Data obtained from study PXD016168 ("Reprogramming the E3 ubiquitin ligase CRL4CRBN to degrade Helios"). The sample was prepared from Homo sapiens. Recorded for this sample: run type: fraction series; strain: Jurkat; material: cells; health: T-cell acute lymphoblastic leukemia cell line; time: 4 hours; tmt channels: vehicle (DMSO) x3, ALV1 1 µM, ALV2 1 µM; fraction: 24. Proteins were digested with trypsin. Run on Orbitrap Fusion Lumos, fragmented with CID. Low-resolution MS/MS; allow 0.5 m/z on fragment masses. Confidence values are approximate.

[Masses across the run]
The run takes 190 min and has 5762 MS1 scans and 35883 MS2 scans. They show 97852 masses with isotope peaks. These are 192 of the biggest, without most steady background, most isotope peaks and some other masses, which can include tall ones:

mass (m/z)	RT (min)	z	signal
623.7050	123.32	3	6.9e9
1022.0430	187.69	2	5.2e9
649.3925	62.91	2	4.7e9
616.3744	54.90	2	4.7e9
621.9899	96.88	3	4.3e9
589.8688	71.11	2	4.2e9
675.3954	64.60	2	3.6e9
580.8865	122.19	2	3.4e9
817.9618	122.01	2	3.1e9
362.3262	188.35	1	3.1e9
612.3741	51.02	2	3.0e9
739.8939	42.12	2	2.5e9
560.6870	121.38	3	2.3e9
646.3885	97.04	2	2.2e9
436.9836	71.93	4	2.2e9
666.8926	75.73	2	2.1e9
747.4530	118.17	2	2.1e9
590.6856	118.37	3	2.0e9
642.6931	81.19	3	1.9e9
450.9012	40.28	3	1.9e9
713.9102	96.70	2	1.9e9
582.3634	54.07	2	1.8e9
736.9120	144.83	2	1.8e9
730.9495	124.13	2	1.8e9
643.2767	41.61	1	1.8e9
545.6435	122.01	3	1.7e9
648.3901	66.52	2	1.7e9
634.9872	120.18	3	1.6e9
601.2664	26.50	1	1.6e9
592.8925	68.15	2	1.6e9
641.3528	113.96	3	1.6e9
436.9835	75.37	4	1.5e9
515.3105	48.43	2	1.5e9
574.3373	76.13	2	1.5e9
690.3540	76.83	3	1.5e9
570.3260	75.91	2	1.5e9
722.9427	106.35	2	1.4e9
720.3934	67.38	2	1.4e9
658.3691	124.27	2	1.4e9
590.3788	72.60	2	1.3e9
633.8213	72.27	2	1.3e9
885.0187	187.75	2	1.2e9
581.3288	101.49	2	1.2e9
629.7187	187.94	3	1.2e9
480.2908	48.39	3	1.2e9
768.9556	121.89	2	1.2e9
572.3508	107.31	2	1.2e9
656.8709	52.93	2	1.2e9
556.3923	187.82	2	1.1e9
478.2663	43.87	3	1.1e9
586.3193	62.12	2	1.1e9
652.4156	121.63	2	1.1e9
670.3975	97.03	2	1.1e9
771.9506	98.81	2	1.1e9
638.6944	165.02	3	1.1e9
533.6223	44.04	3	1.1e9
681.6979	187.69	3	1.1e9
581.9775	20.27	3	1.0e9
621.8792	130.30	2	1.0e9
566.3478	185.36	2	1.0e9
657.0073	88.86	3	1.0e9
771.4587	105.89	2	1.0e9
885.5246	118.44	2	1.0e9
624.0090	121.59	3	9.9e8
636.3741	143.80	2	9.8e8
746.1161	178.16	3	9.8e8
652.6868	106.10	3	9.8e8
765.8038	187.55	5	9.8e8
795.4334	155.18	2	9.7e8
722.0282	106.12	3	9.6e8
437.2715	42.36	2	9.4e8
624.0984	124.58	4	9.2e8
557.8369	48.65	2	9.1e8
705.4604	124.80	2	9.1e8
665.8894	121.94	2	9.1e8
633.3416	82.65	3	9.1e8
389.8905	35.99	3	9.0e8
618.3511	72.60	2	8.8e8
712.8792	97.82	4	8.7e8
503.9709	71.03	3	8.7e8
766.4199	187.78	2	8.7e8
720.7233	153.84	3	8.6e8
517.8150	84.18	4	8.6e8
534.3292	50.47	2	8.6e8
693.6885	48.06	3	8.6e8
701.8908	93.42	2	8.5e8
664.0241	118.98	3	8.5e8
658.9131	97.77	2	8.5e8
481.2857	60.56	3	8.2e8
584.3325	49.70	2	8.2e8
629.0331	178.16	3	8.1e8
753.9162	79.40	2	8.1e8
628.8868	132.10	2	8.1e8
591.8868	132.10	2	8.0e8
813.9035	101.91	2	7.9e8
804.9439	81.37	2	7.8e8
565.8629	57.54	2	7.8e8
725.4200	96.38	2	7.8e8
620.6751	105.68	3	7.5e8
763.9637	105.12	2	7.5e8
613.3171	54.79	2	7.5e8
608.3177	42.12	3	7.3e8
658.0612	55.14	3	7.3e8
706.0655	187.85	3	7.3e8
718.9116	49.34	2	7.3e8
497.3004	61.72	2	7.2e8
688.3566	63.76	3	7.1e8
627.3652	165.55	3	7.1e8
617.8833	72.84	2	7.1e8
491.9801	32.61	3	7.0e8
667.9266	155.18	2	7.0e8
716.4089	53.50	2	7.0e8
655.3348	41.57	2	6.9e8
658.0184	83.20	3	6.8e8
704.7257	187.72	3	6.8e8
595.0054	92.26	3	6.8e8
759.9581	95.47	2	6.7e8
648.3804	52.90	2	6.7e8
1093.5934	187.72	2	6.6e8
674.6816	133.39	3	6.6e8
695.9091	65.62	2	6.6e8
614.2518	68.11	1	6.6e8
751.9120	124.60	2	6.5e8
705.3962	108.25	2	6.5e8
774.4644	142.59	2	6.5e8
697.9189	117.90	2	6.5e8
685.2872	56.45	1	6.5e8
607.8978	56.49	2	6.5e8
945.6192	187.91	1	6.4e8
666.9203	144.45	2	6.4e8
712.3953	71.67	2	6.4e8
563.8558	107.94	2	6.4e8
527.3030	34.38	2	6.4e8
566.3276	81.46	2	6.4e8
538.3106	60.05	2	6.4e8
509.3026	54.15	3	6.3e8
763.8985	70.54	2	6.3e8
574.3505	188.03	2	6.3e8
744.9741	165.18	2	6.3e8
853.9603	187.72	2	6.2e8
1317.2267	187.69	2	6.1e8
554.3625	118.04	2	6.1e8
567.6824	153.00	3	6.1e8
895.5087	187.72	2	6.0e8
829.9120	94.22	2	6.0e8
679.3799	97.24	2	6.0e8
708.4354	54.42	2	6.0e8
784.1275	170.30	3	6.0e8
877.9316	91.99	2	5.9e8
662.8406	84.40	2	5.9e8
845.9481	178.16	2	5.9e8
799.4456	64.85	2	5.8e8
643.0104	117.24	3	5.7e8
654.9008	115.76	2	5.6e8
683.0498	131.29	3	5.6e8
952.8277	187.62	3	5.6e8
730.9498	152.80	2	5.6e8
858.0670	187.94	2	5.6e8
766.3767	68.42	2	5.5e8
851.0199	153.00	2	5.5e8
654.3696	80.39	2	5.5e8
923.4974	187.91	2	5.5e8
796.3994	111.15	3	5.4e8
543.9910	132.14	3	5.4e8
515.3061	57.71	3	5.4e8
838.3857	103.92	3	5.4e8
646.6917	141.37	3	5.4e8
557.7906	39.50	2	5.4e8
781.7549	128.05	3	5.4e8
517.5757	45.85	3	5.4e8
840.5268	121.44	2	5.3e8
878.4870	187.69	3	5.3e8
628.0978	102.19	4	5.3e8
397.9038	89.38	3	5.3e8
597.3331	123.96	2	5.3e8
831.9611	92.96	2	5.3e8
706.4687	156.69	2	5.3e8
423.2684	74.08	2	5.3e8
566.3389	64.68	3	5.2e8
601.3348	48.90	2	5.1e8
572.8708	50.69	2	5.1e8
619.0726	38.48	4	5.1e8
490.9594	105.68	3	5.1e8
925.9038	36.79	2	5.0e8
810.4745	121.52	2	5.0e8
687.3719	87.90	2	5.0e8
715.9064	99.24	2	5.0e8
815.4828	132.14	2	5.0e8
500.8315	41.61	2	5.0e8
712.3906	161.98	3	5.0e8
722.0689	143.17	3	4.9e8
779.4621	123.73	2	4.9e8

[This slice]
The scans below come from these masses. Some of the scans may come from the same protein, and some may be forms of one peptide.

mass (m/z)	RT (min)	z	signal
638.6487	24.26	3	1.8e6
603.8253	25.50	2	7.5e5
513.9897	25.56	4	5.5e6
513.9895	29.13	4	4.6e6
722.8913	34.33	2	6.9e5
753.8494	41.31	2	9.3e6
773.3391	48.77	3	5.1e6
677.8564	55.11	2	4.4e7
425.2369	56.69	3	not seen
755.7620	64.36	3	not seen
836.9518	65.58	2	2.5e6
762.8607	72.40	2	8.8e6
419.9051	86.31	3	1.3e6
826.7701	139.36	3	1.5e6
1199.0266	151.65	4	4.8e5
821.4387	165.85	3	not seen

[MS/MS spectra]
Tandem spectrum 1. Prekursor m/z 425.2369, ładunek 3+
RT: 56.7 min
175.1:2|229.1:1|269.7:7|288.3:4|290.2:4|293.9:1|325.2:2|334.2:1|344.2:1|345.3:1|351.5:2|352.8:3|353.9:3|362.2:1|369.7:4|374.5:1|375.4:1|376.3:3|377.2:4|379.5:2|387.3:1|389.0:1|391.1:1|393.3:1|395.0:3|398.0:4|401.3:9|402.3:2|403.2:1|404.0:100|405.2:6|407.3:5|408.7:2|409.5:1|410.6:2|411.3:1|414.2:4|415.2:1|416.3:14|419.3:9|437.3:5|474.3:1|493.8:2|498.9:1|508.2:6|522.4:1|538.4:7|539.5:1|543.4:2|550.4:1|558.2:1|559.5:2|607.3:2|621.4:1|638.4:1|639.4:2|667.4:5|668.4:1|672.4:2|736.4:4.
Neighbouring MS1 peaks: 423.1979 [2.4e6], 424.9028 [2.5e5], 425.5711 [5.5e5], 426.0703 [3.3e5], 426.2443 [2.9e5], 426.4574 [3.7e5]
Matched peaks: 288.3 = y2+ +LR, 401.3 = y3+ +L, 538.4 = y4+ +H, 269.7 = y4++, 667.4 = y5+ +E, 377.2 = b1+ +(+229.16)-M(+15.99), 508.2 = b2+ +M, 607.3 = b3+ +V, 736.4 = b4+ +E, 437.3 = b5++ +H, 493.8 = b6++ +L, 419.3 = parent-H2O+++, 402.3 = y3+ 13C, 539.5 = y4+ 13C, 668.4 = y5+ 13C
Sequence: (+229.16)-M(+15.99)MVEHLLR (fair); or (+229.16)-MM(+15.99)VEHLLR (speculative)
The fragments leave the site open.

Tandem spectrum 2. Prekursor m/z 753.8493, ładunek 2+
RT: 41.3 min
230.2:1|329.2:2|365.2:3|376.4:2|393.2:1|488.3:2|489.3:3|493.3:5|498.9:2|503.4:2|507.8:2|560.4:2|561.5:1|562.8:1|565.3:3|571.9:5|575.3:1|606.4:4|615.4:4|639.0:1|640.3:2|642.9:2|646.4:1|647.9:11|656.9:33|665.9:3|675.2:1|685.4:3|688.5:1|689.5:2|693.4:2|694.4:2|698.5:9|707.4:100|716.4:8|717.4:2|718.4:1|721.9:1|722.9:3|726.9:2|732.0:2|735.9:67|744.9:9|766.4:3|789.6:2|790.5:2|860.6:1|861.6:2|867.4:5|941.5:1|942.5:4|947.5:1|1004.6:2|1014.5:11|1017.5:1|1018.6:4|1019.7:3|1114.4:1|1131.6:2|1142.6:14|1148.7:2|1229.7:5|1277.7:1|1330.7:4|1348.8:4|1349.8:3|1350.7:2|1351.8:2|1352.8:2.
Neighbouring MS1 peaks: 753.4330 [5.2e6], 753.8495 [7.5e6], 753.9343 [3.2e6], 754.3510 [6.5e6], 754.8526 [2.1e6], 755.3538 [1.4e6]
Matched peaks: 365.2 = y4+, 493.3 = y5+ +Q, 640.3 = y6+ +F, 942.5 = y10+, 565.3 = b3+ +(+229.16)-YGD, 766.4 = b6+ +GGS, 1014.5 = b8+ +TF, 1142.6 = b9+ +Q, 1229.7 = b10+ +S, 1330.7 = b11+ +T, 744.9 = parent-H2O++
Sequence: (+229.16)-YGDGGSTFQSTTG (good)

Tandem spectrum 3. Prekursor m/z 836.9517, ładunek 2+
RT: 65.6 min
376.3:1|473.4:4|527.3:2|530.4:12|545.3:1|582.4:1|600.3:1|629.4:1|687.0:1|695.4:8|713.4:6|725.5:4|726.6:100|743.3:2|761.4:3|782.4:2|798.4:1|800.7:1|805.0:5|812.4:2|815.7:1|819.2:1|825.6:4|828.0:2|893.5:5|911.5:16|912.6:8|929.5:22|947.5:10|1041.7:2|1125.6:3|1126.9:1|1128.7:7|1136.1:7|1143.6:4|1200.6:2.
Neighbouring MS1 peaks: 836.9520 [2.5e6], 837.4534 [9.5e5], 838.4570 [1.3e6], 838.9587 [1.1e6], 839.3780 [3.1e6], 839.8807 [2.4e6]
Matched peaks: 473.4 = y2+ +PK(+229.16), 530.4 = y3+ +G, 629.4 = y4+ +V, 726.6 = y5+ +P, 825.6 = y6+ +V, 912.6 = y7+ +S, 1041.7 = y8+ +E, 1128.7 = y9+ +S, 545.3 = b6+, 761.4 = b8+ +SE, 947.5 = b10+ +SV, 1143.6 = b12+ +PV, 1200.6 = b13+ +G, 527.3 = b6-H2O+, 743.3 = b8-H2O+, 929.5 = b10-H2O+, 1125.6 = b12-H2O+, 828.0 = parent-H2O++
Sequence: SAADSISESVPVGPK(+229.16) (firm)

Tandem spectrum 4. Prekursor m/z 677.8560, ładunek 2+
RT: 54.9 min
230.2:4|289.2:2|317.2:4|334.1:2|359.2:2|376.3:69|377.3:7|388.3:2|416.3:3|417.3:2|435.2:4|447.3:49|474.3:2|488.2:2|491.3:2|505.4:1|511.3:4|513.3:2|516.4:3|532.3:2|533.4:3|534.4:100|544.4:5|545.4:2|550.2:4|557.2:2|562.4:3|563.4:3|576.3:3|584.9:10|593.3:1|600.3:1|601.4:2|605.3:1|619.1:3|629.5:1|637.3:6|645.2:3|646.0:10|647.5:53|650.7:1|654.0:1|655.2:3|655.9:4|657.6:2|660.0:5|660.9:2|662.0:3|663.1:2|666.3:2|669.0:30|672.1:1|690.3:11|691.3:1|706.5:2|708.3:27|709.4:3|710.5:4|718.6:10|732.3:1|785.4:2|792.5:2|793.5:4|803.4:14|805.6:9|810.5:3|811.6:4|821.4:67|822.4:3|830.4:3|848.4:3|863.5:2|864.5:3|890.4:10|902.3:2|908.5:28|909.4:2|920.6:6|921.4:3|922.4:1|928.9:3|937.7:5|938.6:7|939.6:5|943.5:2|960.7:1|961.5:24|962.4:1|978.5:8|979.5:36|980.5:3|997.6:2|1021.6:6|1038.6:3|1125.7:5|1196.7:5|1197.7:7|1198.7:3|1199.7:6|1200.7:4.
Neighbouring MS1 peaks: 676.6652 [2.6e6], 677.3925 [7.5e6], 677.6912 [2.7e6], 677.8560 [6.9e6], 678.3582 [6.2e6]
Matched peaks: 376.3 = y1+ +K(+229.16), 447.3 = y2+ +A, 534.4 = y3+ +S, 647.5 = y4+ +I, 718.6 = y5+ +A, 805.6 = y6+ +S, 920.6 = y7+ +D, 1021.6 = y8+ +T, 511.3 = y8++, 584.9 = y9++ +F, 435.2 = b4+, 550.2 = b5+ +D, 637.3 = b6+ +S, 708.3 = b7+ +A, 821.4 = b8+ +I, 908.5 = b9+ +S, 979.5 = b10+ +A, 516.4 = y3-H2O+, 532.3 = b5-H2O+, 690.3 = b7-H2O+, 803.4 = b8-H2O+, 890.4 = b9-H2O+, 961.5 = b10-H2O+, 793.5 = a8+, 669.0 = parent-H2O++, 377.3 = y1+ 13C, 691.3 = b7-H2O+ 13C, 709.4 = b7+ 13C, 822.4 = b8+ 13C, 909.4 = b9+ 13C, 921.4 = y7+ 13C, 962.4 = b10-H2O+ 13C, 980.5 = b10+ 13C
Sequence: DAFTDSAISAK(+229.16) (firm)

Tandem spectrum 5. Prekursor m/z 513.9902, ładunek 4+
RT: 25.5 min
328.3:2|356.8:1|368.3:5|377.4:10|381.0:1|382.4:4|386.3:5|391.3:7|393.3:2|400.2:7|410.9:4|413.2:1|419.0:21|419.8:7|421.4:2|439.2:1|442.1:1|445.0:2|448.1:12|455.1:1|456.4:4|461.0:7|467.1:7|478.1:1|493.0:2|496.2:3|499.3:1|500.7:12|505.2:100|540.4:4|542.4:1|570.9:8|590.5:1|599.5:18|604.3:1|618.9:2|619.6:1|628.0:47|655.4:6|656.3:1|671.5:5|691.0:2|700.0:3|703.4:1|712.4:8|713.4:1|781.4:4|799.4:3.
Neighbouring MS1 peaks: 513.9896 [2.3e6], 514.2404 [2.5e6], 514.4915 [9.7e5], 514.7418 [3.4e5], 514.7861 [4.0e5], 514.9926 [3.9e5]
Matched peaks: 570.9 = y9++, 599.5 = y10++ +G, 628.0 = y11++ +G, 419.0 = y11+++, 671.5 = y12++ +S, 448.1 = y12+++, 700.0 = y13++ +G, 505.2 = y14+++ +D, 540.4 = b2+ +(+229.16)-YF, 655.4 = b3+ +D, 712.4 = b4+ +G, 799.4 = b5+ +S, 656.3 = b3+ 13C, 713.4 = b4+ 13C
Sequence: (+229.16)-YFDGSGGN(+0.98)NHAVEHYR (tentative); or (+229.16)-YFDGSGGNN(+0.98)HAVEHYR (tentative)
The fragments leave the site open.

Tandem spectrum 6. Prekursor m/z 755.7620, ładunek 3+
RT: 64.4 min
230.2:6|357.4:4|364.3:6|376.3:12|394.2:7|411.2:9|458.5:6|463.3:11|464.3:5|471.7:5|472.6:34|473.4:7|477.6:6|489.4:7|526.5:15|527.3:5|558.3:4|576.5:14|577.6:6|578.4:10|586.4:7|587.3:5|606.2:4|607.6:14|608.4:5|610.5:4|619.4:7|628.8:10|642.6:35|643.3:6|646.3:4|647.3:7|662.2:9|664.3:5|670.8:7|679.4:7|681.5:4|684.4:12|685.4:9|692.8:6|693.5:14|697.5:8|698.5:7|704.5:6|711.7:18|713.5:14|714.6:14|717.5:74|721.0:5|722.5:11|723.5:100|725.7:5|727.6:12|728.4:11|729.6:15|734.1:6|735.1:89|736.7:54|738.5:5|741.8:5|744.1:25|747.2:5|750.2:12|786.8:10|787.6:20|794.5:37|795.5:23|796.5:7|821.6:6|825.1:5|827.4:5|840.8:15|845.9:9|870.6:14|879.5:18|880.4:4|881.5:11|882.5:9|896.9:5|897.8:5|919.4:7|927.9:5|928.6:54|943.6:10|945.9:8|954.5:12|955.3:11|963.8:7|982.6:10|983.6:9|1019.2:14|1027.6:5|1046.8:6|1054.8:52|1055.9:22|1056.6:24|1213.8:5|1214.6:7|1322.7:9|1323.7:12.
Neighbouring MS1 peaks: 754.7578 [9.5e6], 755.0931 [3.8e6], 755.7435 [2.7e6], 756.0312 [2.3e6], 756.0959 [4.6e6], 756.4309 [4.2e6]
Matched peaks: 376.3 = y1+ +K(+229.16), 463.3 = y2+ +S, 610.5 = y3+ +F, 697.5 = y4+ +S, 794.5 = y5+ +P, 881.5 = y6+ +S, 982.6 = y7+ +T, 1322.7 = y10+ +PNE, 662.2 = y10++, 840.8 = y11++ +K(+229.16), 954.5 = y13++ +NI, 586.4 = b3+ +(+229.16)-ENI, 943.6 = b4+ +K(+229.16), 472.6 = b4++, 642.6 = b7++ +PNE, 736.7 = b9++ +TS, 679.4 = y4-H2O+, 727.6 = b9-H2O++, 558.3 = a3+, 464.3 = y2+ 13C, 795.5 = y5+ 13C
Sequence: (+229.16)-ENIK(+229.16)PNETSPSFSK(+229.16) (firm)

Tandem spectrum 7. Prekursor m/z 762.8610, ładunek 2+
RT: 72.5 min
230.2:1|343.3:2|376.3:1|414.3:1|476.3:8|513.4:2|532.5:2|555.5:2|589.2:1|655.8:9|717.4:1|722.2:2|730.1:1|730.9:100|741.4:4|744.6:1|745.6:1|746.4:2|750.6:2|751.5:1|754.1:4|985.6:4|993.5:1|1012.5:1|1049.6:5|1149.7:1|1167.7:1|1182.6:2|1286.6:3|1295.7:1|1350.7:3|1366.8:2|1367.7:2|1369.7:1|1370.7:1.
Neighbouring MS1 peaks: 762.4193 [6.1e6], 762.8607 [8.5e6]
Matched peaks: 476.3 = y3+ +WDR, 1182.6 = y9+, 513.4 = b3+ +(+229.16)-LAV, 1049.6 = b7+, 1350.7 = b9+ +WD, 754.1 = parent-H2O++
Sequence: (+229.16)-LAVC(+57.02)NM(+15.99)DWDR (firm)

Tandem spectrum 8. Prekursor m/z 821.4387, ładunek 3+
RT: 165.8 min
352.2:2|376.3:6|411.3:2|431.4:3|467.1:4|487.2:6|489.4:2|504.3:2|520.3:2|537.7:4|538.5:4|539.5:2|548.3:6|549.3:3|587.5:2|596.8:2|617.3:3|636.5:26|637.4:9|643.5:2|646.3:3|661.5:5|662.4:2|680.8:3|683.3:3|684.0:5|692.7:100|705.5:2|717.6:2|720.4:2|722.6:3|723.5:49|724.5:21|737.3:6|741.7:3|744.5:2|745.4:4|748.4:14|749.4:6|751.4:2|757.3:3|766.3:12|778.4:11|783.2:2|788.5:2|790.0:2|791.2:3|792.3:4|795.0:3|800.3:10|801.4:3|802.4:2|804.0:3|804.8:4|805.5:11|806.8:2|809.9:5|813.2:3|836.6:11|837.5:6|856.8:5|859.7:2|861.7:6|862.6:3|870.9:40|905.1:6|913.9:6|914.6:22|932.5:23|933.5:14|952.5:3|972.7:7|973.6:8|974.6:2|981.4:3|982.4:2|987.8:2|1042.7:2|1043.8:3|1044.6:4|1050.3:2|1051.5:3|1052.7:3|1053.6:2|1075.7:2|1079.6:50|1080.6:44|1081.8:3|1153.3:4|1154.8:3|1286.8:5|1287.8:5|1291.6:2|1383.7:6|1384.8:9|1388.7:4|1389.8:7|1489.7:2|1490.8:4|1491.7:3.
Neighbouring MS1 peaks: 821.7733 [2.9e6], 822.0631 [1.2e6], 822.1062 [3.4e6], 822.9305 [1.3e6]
Matched peaks: 376.3 = y1+ +K(+229.16), 636.5 = y3+ +PY, 723.5 = y4+ +S, 836.6 = y5+ +I, 973.6 = y6+ +H, 1286.8 = y9+ +PDT, 1383.7 = y10+ +P, 692.7 = y10++, 766.3 = y11++ +F, 617.3 = b4+, 748.4 = b5+ +M, 932.5 = b7+ +LA, 1079.6 = b8+ +F, 1388.7 = b11+ +PPD, 1489.7 = b12+ +T, 870.9 = b14++ +HI, 411.3 = b2-H2O+, 724.5 = y4+ 13C, 749.4 = b5+ 13C, 837.5 = y5+ 13C, 933.5 = b7+ 13C, 974.6 = y6+ 13C, 1080.6 = b8+ 13C, 1287.8 = y9+ 13C
Sequence: (+229.16)-QAMGMLAFPPDTHISPYK(+229.16) (firm)

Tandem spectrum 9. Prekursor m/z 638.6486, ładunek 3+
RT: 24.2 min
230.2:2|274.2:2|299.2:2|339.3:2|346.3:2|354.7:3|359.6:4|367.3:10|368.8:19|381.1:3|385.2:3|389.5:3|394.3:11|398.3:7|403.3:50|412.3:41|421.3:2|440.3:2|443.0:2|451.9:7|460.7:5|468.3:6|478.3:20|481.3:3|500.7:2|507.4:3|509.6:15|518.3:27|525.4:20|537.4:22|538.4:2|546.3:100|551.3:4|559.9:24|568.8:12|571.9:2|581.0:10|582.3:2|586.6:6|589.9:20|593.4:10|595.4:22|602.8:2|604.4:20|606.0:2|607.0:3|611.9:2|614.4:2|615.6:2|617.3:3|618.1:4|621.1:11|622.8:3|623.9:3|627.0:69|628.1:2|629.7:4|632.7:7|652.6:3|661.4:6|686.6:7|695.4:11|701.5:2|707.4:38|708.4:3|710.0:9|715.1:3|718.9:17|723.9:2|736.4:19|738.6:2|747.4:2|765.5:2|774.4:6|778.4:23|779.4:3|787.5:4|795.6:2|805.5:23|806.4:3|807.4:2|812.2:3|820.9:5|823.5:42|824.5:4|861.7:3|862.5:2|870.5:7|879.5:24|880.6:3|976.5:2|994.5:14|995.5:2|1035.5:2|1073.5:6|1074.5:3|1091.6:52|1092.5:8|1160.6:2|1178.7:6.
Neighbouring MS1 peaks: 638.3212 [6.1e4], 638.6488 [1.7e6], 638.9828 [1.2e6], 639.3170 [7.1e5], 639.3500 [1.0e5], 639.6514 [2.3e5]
Matched peaks: 274.2 = y2+ +VR, 421.3 = y3+ +F, 478.3 = y4+ +G, 593.4 = y5+ +D, 707.4 = y6+ +N, 778.4 = y7+ +A, 879.5 = y8+ +T, 994.5 = y9+ +D, 1091.6 = y10+ +P, 546.3 = y10++, 1178.7 = y11+ +S, 589.9 = y11++, 695.4 = y13++ +PN, 723.9 = y14++ +G, 774.4 = y15++ +T, 367.3 = b1+ +(+229.16)-H, 468.3 = b2+ +T, 525.4 = b3+ +G, 736.4 = b5+ +PN, 368.8 = b5++, 823.5 = b6+ +S, 412.3 = b6++, 1035.5 = b8+ +PD, 518.3 = b8++, 568.8 = b9++ +T, 661.4 = b11++ +AN, 718.9 = b12++ +D, 747.4 = b13++ +G, 820.9 = b14++ +F, 870.5 = b15++ +V, 403.3 = y3-H2O+, 1073.5 = y10-H2O+, 537.4 = y10-H2O++, 581.0 = y11-H2O++, 507.4 = b3-H2O+, 805.5 = b6-H2O+, 509.6 = b8-H2O++, 559.9 = b9-H2O++, 595.4 = b10-H2O++, 710.0 = b12-H2O++, 339.3 = a1+, 604.4 = b4-H2O+ or b10++, 779.4 = y7+ 13C, 824.5 = b6+ 13C, 880.6 = y8+ 13C, 995.5 = y9+ 13C, 1074.5 = y10-H2O+ 13C, 1092.5 = y10+ 13C
Sequence: (+229.16)-HTGPNSPDTANDGFVR (firm)

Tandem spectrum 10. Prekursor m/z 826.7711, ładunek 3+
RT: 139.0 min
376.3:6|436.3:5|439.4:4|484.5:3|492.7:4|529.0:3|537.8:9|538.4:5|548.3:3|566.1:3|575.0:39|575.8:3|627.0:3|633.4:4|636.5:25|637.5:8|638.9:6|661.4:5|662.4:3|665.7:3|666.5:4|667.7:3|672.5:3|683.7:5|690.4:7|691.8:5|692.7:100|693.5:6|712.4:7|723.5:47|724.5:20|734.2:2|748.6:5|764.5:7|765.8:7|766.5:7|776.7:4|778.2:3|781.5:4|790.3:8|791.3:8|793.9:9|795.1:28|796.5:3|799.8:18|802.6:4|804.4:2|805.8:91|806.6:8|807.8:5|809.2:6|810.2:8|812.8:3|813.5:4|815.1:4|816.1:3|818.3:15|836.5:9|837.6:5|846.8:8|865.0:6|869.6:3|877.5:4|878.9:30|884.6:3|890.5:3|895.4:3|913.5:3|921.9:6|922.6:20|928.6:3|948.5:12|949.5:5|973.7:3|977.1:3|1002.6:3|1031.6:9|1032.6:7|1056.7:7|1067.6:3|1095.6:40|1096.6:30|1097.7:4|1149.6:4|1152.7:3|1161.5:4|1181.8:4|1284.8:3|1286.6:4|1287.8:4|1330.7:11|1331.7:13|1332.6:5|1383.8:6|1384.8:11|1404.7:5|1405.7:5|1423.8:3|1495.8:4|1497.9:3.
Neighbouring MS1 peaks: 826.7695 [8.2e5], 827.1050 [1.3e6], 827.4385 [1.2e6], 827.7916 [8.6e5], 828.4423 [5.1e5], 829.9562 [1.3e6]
Against scan 8, the neutral mass is about 16.00 Da heavier. The peaks in common include scan 8's y1+, y3+, y4+, y5+, y10+ and y10++. Moved by the same mass: that scan's b4+ to 633.4, b5+ to 764.5, b7+ to 948.5, b8+ to 1095.6, b11+ to 1404.7.
Matched peaks: 376.3 = y1+ +K(+229.16), 636.5 = y3+ +PY, 723.5 = y4+ +S, 836.5 = y5+ +I, 537.8 = y7++ +TH, 1383.8 = y10+ +PPD, 692.7 = y10++, 633.4 = b4+, 764.5 = b5+ +M, 877.5 = b6+ +L, 948.5 = b7+ +A, 1095.6 = b8+ +F, 1404.7 = b11+ +PPD, 878.9 = b14++ +THI, 1056.7 = y7-H2O+, 637.5 = y3+ 13C, 724.5 = y4+ 13C, 837.6 = y5+ 13C, 949.5 = b7+ 13C, 1096.6 = b8+ 13C, 1405.7 = b11+ 13C
Sequence: (+229.16)-QAM(+15.99)GMLAFPPDTHISPYK(+229.16) (good); or (+229.16)-QAMGM(+15.99)LAFPPDTHISPYK(+229.16) (speculative)
The fragments leave the site open.

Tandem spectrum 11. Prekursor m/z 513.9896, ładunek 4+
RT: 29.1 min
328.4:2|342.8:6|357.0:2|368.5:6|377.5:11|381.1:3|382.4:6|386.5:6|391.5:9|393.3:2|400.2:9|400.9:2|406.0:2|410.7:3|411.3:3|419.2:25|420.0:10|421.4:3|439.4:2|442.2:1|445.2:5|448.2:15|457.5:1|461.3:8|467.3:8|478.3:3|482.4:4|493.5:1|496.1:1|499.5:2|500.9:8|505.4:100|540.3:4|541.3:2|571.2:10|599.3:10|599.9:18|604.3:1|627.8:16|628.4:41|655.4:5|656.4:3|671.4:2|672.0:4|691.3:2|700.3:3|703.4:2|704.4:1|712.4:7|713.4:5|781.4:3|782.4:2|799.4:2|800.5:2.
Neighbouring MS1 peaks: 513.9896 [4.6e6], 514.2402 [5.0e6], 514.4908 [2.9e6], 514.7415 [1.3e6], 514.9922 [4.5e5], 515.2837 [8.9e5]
Matched peaks: 571.2 = y9++, 599.3 = y10++ +G, 627.8 = y11++ +G, 419.2 = y11+++, 671.4 = y12++ +S, 505.4 = y14+++ +DG, 393.3 = b1+ +(+229.16)-Y, 540.3 = b2+ +F, 655.4 = b3+ +D, 712.4 = b4+ +G, 799.4 = b5+ +S, 400.2 = y10+++ or b5++, 713.4 = b4+ 13C
Sequence: (+229.16)-YFDGSGGN(+0.98)NHAVEHYR (tentative); or (+229.16)-YFDGSGGNN(+0.98)HAVEHYR (tentative)
The fragments leave the site open.

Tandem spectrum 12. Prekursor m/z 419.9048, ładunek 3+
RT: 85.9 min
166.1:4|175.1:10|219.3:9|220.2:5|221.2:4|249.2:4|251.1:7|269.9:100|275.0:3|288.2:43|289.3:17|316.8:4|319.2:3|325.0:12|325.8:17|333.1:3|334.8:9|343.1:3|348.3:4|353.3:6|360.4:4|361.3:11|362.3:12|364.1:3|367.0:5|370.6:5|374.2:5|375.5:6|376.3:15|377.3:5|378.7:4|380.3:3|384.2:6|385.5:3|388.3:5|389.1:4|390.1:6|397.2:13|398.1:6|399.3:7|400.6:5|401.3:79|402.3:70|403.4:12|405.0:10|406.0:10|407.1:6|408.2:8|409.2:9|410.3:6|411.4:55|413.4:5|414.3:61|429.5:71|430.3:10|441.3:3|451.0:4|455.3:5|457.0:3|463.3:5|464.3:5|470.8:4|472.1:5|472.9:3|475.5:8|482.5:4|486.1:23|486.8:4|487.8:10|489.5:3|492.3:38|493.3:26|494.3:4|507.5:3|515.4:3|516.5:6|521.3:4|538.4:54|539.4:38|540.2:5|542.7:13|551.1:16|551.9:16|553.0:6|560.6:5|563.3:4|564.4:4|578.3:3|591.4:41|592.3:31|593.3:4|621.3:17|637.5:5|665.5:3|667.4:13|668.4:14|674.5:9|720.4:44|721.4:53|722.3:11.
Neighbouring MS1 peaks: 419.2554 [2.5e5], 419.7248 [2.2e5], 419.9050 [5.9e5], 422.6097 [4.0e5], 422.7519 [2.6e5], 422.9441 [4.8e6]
Matched peaks: 175.1 = y1+ +R, 288.2 = y2+ +L, 401.3 = y3+ +L, 538.4 = y4+ +H, 269.9 = y4++, 667.4 = y5+ +E, 492.3 = b2+ +(+229.16)-MM, 591.4 = b3+ +V, 720.4 = b4+ +E, 429.5 = b5++ +H, 464.3 = a2+, 563.3 = a3+, 414.3 = parent-H2O+++
Sequence: (+229.16)-MMVEHLLR (firm)

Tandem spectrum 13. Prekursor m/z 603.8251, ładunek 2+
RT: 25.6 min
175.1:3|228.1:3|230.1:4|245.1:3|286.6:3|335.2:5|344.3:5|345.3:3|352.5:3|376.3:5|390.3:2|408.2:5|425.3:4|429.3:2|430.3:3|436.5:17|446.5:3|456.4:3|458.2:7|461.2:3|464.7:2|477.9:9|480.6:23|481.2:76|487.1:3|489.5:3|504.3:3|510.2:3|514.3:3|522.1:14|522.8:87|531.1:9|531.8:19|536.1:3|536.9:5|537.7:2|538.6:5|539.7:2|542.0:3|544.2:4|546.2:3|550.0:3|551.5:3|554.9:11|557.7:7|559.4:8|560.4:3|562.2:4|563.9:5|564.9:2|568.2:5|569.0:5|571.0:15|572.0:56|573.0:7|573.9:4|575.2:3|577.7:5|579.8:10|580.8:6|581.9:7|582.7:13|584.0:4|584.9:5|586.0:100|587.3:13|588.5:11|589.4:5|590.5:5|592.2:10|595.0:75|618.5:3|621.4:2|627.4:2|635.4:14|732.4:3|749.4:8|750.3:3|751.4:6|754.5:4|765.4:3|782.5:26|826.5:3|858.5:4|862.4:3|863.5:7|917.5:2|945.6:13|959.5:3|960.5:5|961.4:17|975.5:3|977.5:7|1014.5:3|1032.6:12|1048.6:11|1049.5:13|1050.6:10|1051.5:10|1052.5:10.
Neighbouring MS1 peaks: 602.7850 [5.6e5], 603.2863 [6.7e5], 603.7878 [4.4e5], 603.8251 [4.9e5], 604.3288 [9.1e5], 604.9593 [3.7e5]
Matched peaks: 175.1 = y1+ +R, 425.3 = y3+ +YS, 635.4 = y5+ +PL, 749.4 = y6+ +N, 863.5 = y7+ +N, 344.3 = b1+ +(+229.16)-N, 458.2 = b2+ +N, 572.0 = b3+ +N, 782.5 = b5+ +PL, 945.6 = b6+ +Y, 1032.6 = b7+ +S, 245.1 = y2-NH3+, 408.2 = y3-NH3+, 732.4 = y6-NH3+, 765.4 = b5-NH3+, 1014.5 = b7-H2O+, 430.3 = a2+, 544.2 = a3+, 595.0 = parent-H2O++, 573.0 = b3+ 13C, 750.3 = y6+ 13C
Sequence: (+229.16)-NNNPLYSR (firm)

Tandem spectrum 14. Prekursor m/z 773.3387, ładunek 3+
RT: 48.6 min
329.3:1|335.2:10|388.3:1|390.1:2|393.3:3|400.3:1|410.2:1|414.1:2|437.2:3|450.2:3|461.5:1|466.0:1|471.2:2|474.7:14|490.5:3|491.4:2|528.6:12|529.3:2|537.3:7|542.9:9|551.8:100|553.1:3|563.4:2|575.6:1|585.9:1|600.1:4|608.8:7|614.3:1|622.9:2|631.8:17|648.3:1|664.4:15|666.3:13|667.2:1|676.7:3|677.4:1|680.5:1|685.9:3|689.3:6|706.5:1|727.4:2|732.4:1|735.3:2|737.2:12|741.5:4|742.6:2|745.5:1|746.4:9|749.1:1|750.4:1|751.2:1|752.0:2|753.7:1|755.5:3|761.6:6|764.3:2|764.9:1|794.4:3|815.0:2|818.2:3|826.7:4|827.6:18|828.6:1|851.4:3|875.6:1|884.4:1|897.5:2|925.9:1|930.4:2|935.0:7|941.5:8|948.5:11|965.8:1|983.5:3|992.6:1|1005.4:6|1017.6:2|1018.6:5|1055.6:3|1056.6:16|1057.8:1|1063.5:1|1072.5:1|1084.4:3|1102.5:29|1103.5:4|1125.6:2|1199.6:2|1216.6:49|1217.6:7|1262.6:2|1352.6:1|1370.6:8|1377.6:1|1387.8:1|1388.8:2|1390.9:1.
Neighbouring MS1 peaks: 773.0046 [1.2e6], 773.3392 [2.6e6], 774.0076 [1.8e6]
Matched peaks: 335.2 = y2+ +C(+57.02)R, 450.2 = y3+ +D, 666.3 = y5+ +DT, 794.4 = y6+ +Q, 851.4 = y7+ +G, 948.5 = y8+ +P, 474.7 = y8++, 1005.4 = y9+ +G, 1102.5 = y10+ +P, 551.8 = y10++, 631.8 = y11++ +C(+57.02), 689.3 = y12++ +D, 746.4 = y13++ +N, 664.4 = b4+, 827.6 = b5+ +Y, 941.5 = b6+ +N, 1056.6 = b7+ +D, 1216.6 = b8+ +C(+57.02), 1370.6 = b10+ +PG, 685.9 = b10++, 935.0 = b15++, 542.9 = y10-H2O++, 1199.6 = b8-NH3+, 983.5 = b16-H2O++, 667.2 = y5+ 13C, 828.6 = b5+ 13C, 1103.5 = y10+ 13C, 1217.6 = b8+ 13C
Sequence: (+229.16)-GTYLYNDC(+57.02)PGPGQDTDC(+57.02)R (firm)

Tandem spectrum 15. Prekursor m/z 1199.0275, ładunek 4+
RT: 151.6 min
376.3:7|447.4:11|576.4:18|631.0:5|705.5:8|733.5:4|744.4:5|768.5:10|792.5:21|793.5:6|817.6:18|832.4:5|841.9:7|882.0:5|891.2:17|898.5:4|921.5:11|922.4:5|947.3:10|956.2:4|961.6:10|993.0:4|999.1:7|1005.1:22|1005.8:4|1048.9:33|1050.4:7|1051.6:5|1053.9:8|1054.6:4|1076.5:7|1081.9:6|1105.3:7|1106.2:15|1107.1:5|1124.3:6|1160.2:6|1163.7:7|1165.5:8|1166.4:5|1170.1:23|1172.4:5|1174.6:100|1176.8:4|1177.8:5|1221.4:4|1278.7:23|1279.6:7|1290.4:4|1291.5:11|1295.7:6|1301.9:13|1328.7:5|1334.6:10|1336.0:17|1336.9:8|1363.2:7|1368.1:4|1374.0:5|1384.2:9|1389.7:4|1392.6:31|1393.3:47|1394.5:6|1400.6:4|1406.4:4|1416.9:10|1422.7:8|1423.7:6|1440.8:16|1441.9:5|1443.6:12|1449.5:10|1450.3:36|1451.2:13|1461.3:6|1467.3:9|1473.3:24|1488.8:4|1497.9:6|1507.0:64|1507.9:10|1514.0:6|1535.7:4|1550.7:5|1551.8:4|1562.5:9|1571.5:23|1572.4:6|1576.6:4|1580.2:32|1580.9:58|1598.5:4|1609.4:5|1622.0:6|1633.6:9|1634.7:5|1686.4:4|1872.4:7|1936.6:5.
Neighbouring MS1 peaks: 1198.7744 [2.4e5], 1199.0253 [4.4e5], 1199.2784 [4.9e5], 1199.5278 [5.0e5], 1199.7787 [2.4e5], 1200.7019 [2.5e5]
Matched peaks: -
Sequence: unassigned

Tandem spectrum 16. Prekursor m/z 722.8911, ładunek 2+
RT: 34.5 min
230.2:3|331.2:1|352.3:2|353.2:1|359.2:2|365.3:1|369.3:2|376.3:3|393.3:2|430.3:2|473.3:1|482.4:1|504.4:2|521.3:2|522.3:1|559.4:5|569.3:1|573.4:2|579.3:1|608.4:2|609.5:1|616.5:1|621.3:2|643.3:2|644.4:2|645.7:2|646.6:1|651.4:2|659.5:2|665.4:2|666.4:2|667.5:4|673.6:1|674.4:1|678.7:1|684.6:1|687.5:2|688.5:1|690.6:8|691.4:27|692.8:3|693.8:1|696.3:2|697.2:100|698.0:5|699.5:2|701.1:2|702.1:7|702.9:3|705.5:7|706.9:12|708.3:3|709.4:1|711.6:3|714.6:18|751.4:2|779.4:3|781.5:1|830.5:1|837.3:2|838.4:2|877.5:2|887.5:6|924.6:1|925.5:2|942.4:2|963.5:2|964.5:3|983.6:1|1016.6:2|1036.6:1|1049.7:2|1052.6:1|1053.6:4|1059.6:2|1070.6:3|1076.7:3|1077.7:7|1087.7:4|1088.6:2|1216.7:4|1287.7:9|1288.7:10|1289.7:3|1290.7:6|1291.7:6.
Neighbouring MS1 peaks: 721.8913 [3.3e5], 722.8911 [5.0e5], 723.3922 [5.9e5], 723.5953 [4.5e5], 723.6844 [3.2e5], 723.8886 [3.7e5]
Matched peaks: 369.3 = y3+ +PPR, 393.3 = b1+ +(+229.16)-Y, 521.3 = b2+ +Q, 608.4 = b3+ +S, 1076.7 = b8+, 352.3 = y3-NH3+
Sequence: (+229.16)-YQSGPNSLPPR (good)

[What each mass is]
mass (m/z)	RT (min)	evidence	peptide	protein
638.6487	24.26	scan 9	(+229.16)-HTGPNSPDTANDGFVR	HNRNPH1 (or a close relative)
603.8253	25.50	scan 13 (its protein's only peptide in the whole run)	(+229.16)-NNNPLYSR	NCAPH2 (rests on one peptide)
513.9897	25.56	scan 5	(+229.16)-YFDGSGGN(+0.98)NHAVEHYR (site uncertain)	USP5
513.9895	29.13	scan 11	(+229.16)-YFDGSGGN(+0.98)NHAVEHYR (site uncertain)	USP5
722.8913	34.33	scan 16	(+229.16)-YQSGPNSLPPR	ATXN2
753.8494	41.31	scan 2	(+229.16)-YGDGGSTFQSTTG	HNRNPH1
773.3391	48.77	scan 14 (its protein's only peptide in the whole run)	(+229.16)-GTYLYNDC(+57.02)PGPGQDTDC(+57.02)R	TNFRSF1A (rests on one peptide)
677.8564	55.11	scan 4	DAFTDSAISAK(+229.16)	ATXN2
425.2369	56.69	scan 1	(+229.16)-M(+15.99)MVEHLLR (site uncertain)	MAEA
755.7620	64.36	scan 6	(+229.16)-ENIK(+229.16)PNETSPSFSK(+229.16)	ATXN2
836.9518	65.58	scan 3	SAADSISESVPVGPK(+229.16)	USP5
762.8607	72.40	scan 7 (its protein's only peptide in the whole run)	(+229.16)-LAVC(+57.02)NM(+15.99)DWDR	ESF1 (rests on one peptide)
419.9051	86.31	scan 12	(+229.16)-MMVEHLLR	MAEA
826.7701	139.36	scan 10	(+229.16)-QAM(+15.99)GMLAFPPDTHISPYK(+229.16) (site uncertain)	MAEA
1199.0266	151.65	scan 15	no label	-
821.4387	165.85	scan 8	(+229.16)-QAMGMLAFPPDTHISPYK(+229.16)	MAEA

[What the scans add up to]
- Scans 1, 8, 10 and 12: 2 peptides of E3 ubiquitin-protein transferase MAEA (MAEA, Q7L5Y9). These scans cover residues 128-135 and 238-255 of its 396 residues.
- Scans 2 and 9: 2 peptides of Heterogeneous nuclear ribonucleoprotein H (HNRNPH1, P31943). These scans cover residues 99-114 and 276-288 of its 449 residues. 1 of the peptides could also come from a close relative.
- Scans 3, 5 and 11: 2 peptides of Ubiquitin carboxyl-terminal hydrolase 5 (USP5, P45974). These scans cover residues 223-238 and 779-793 of its 858 residues.
- Scans 4, 6 and 16: 3 peptides of Ataxin-2 (ATXN2, Q99700). These scans cover residues 351-361, 567-577 and 764-777 of its 1313 residues.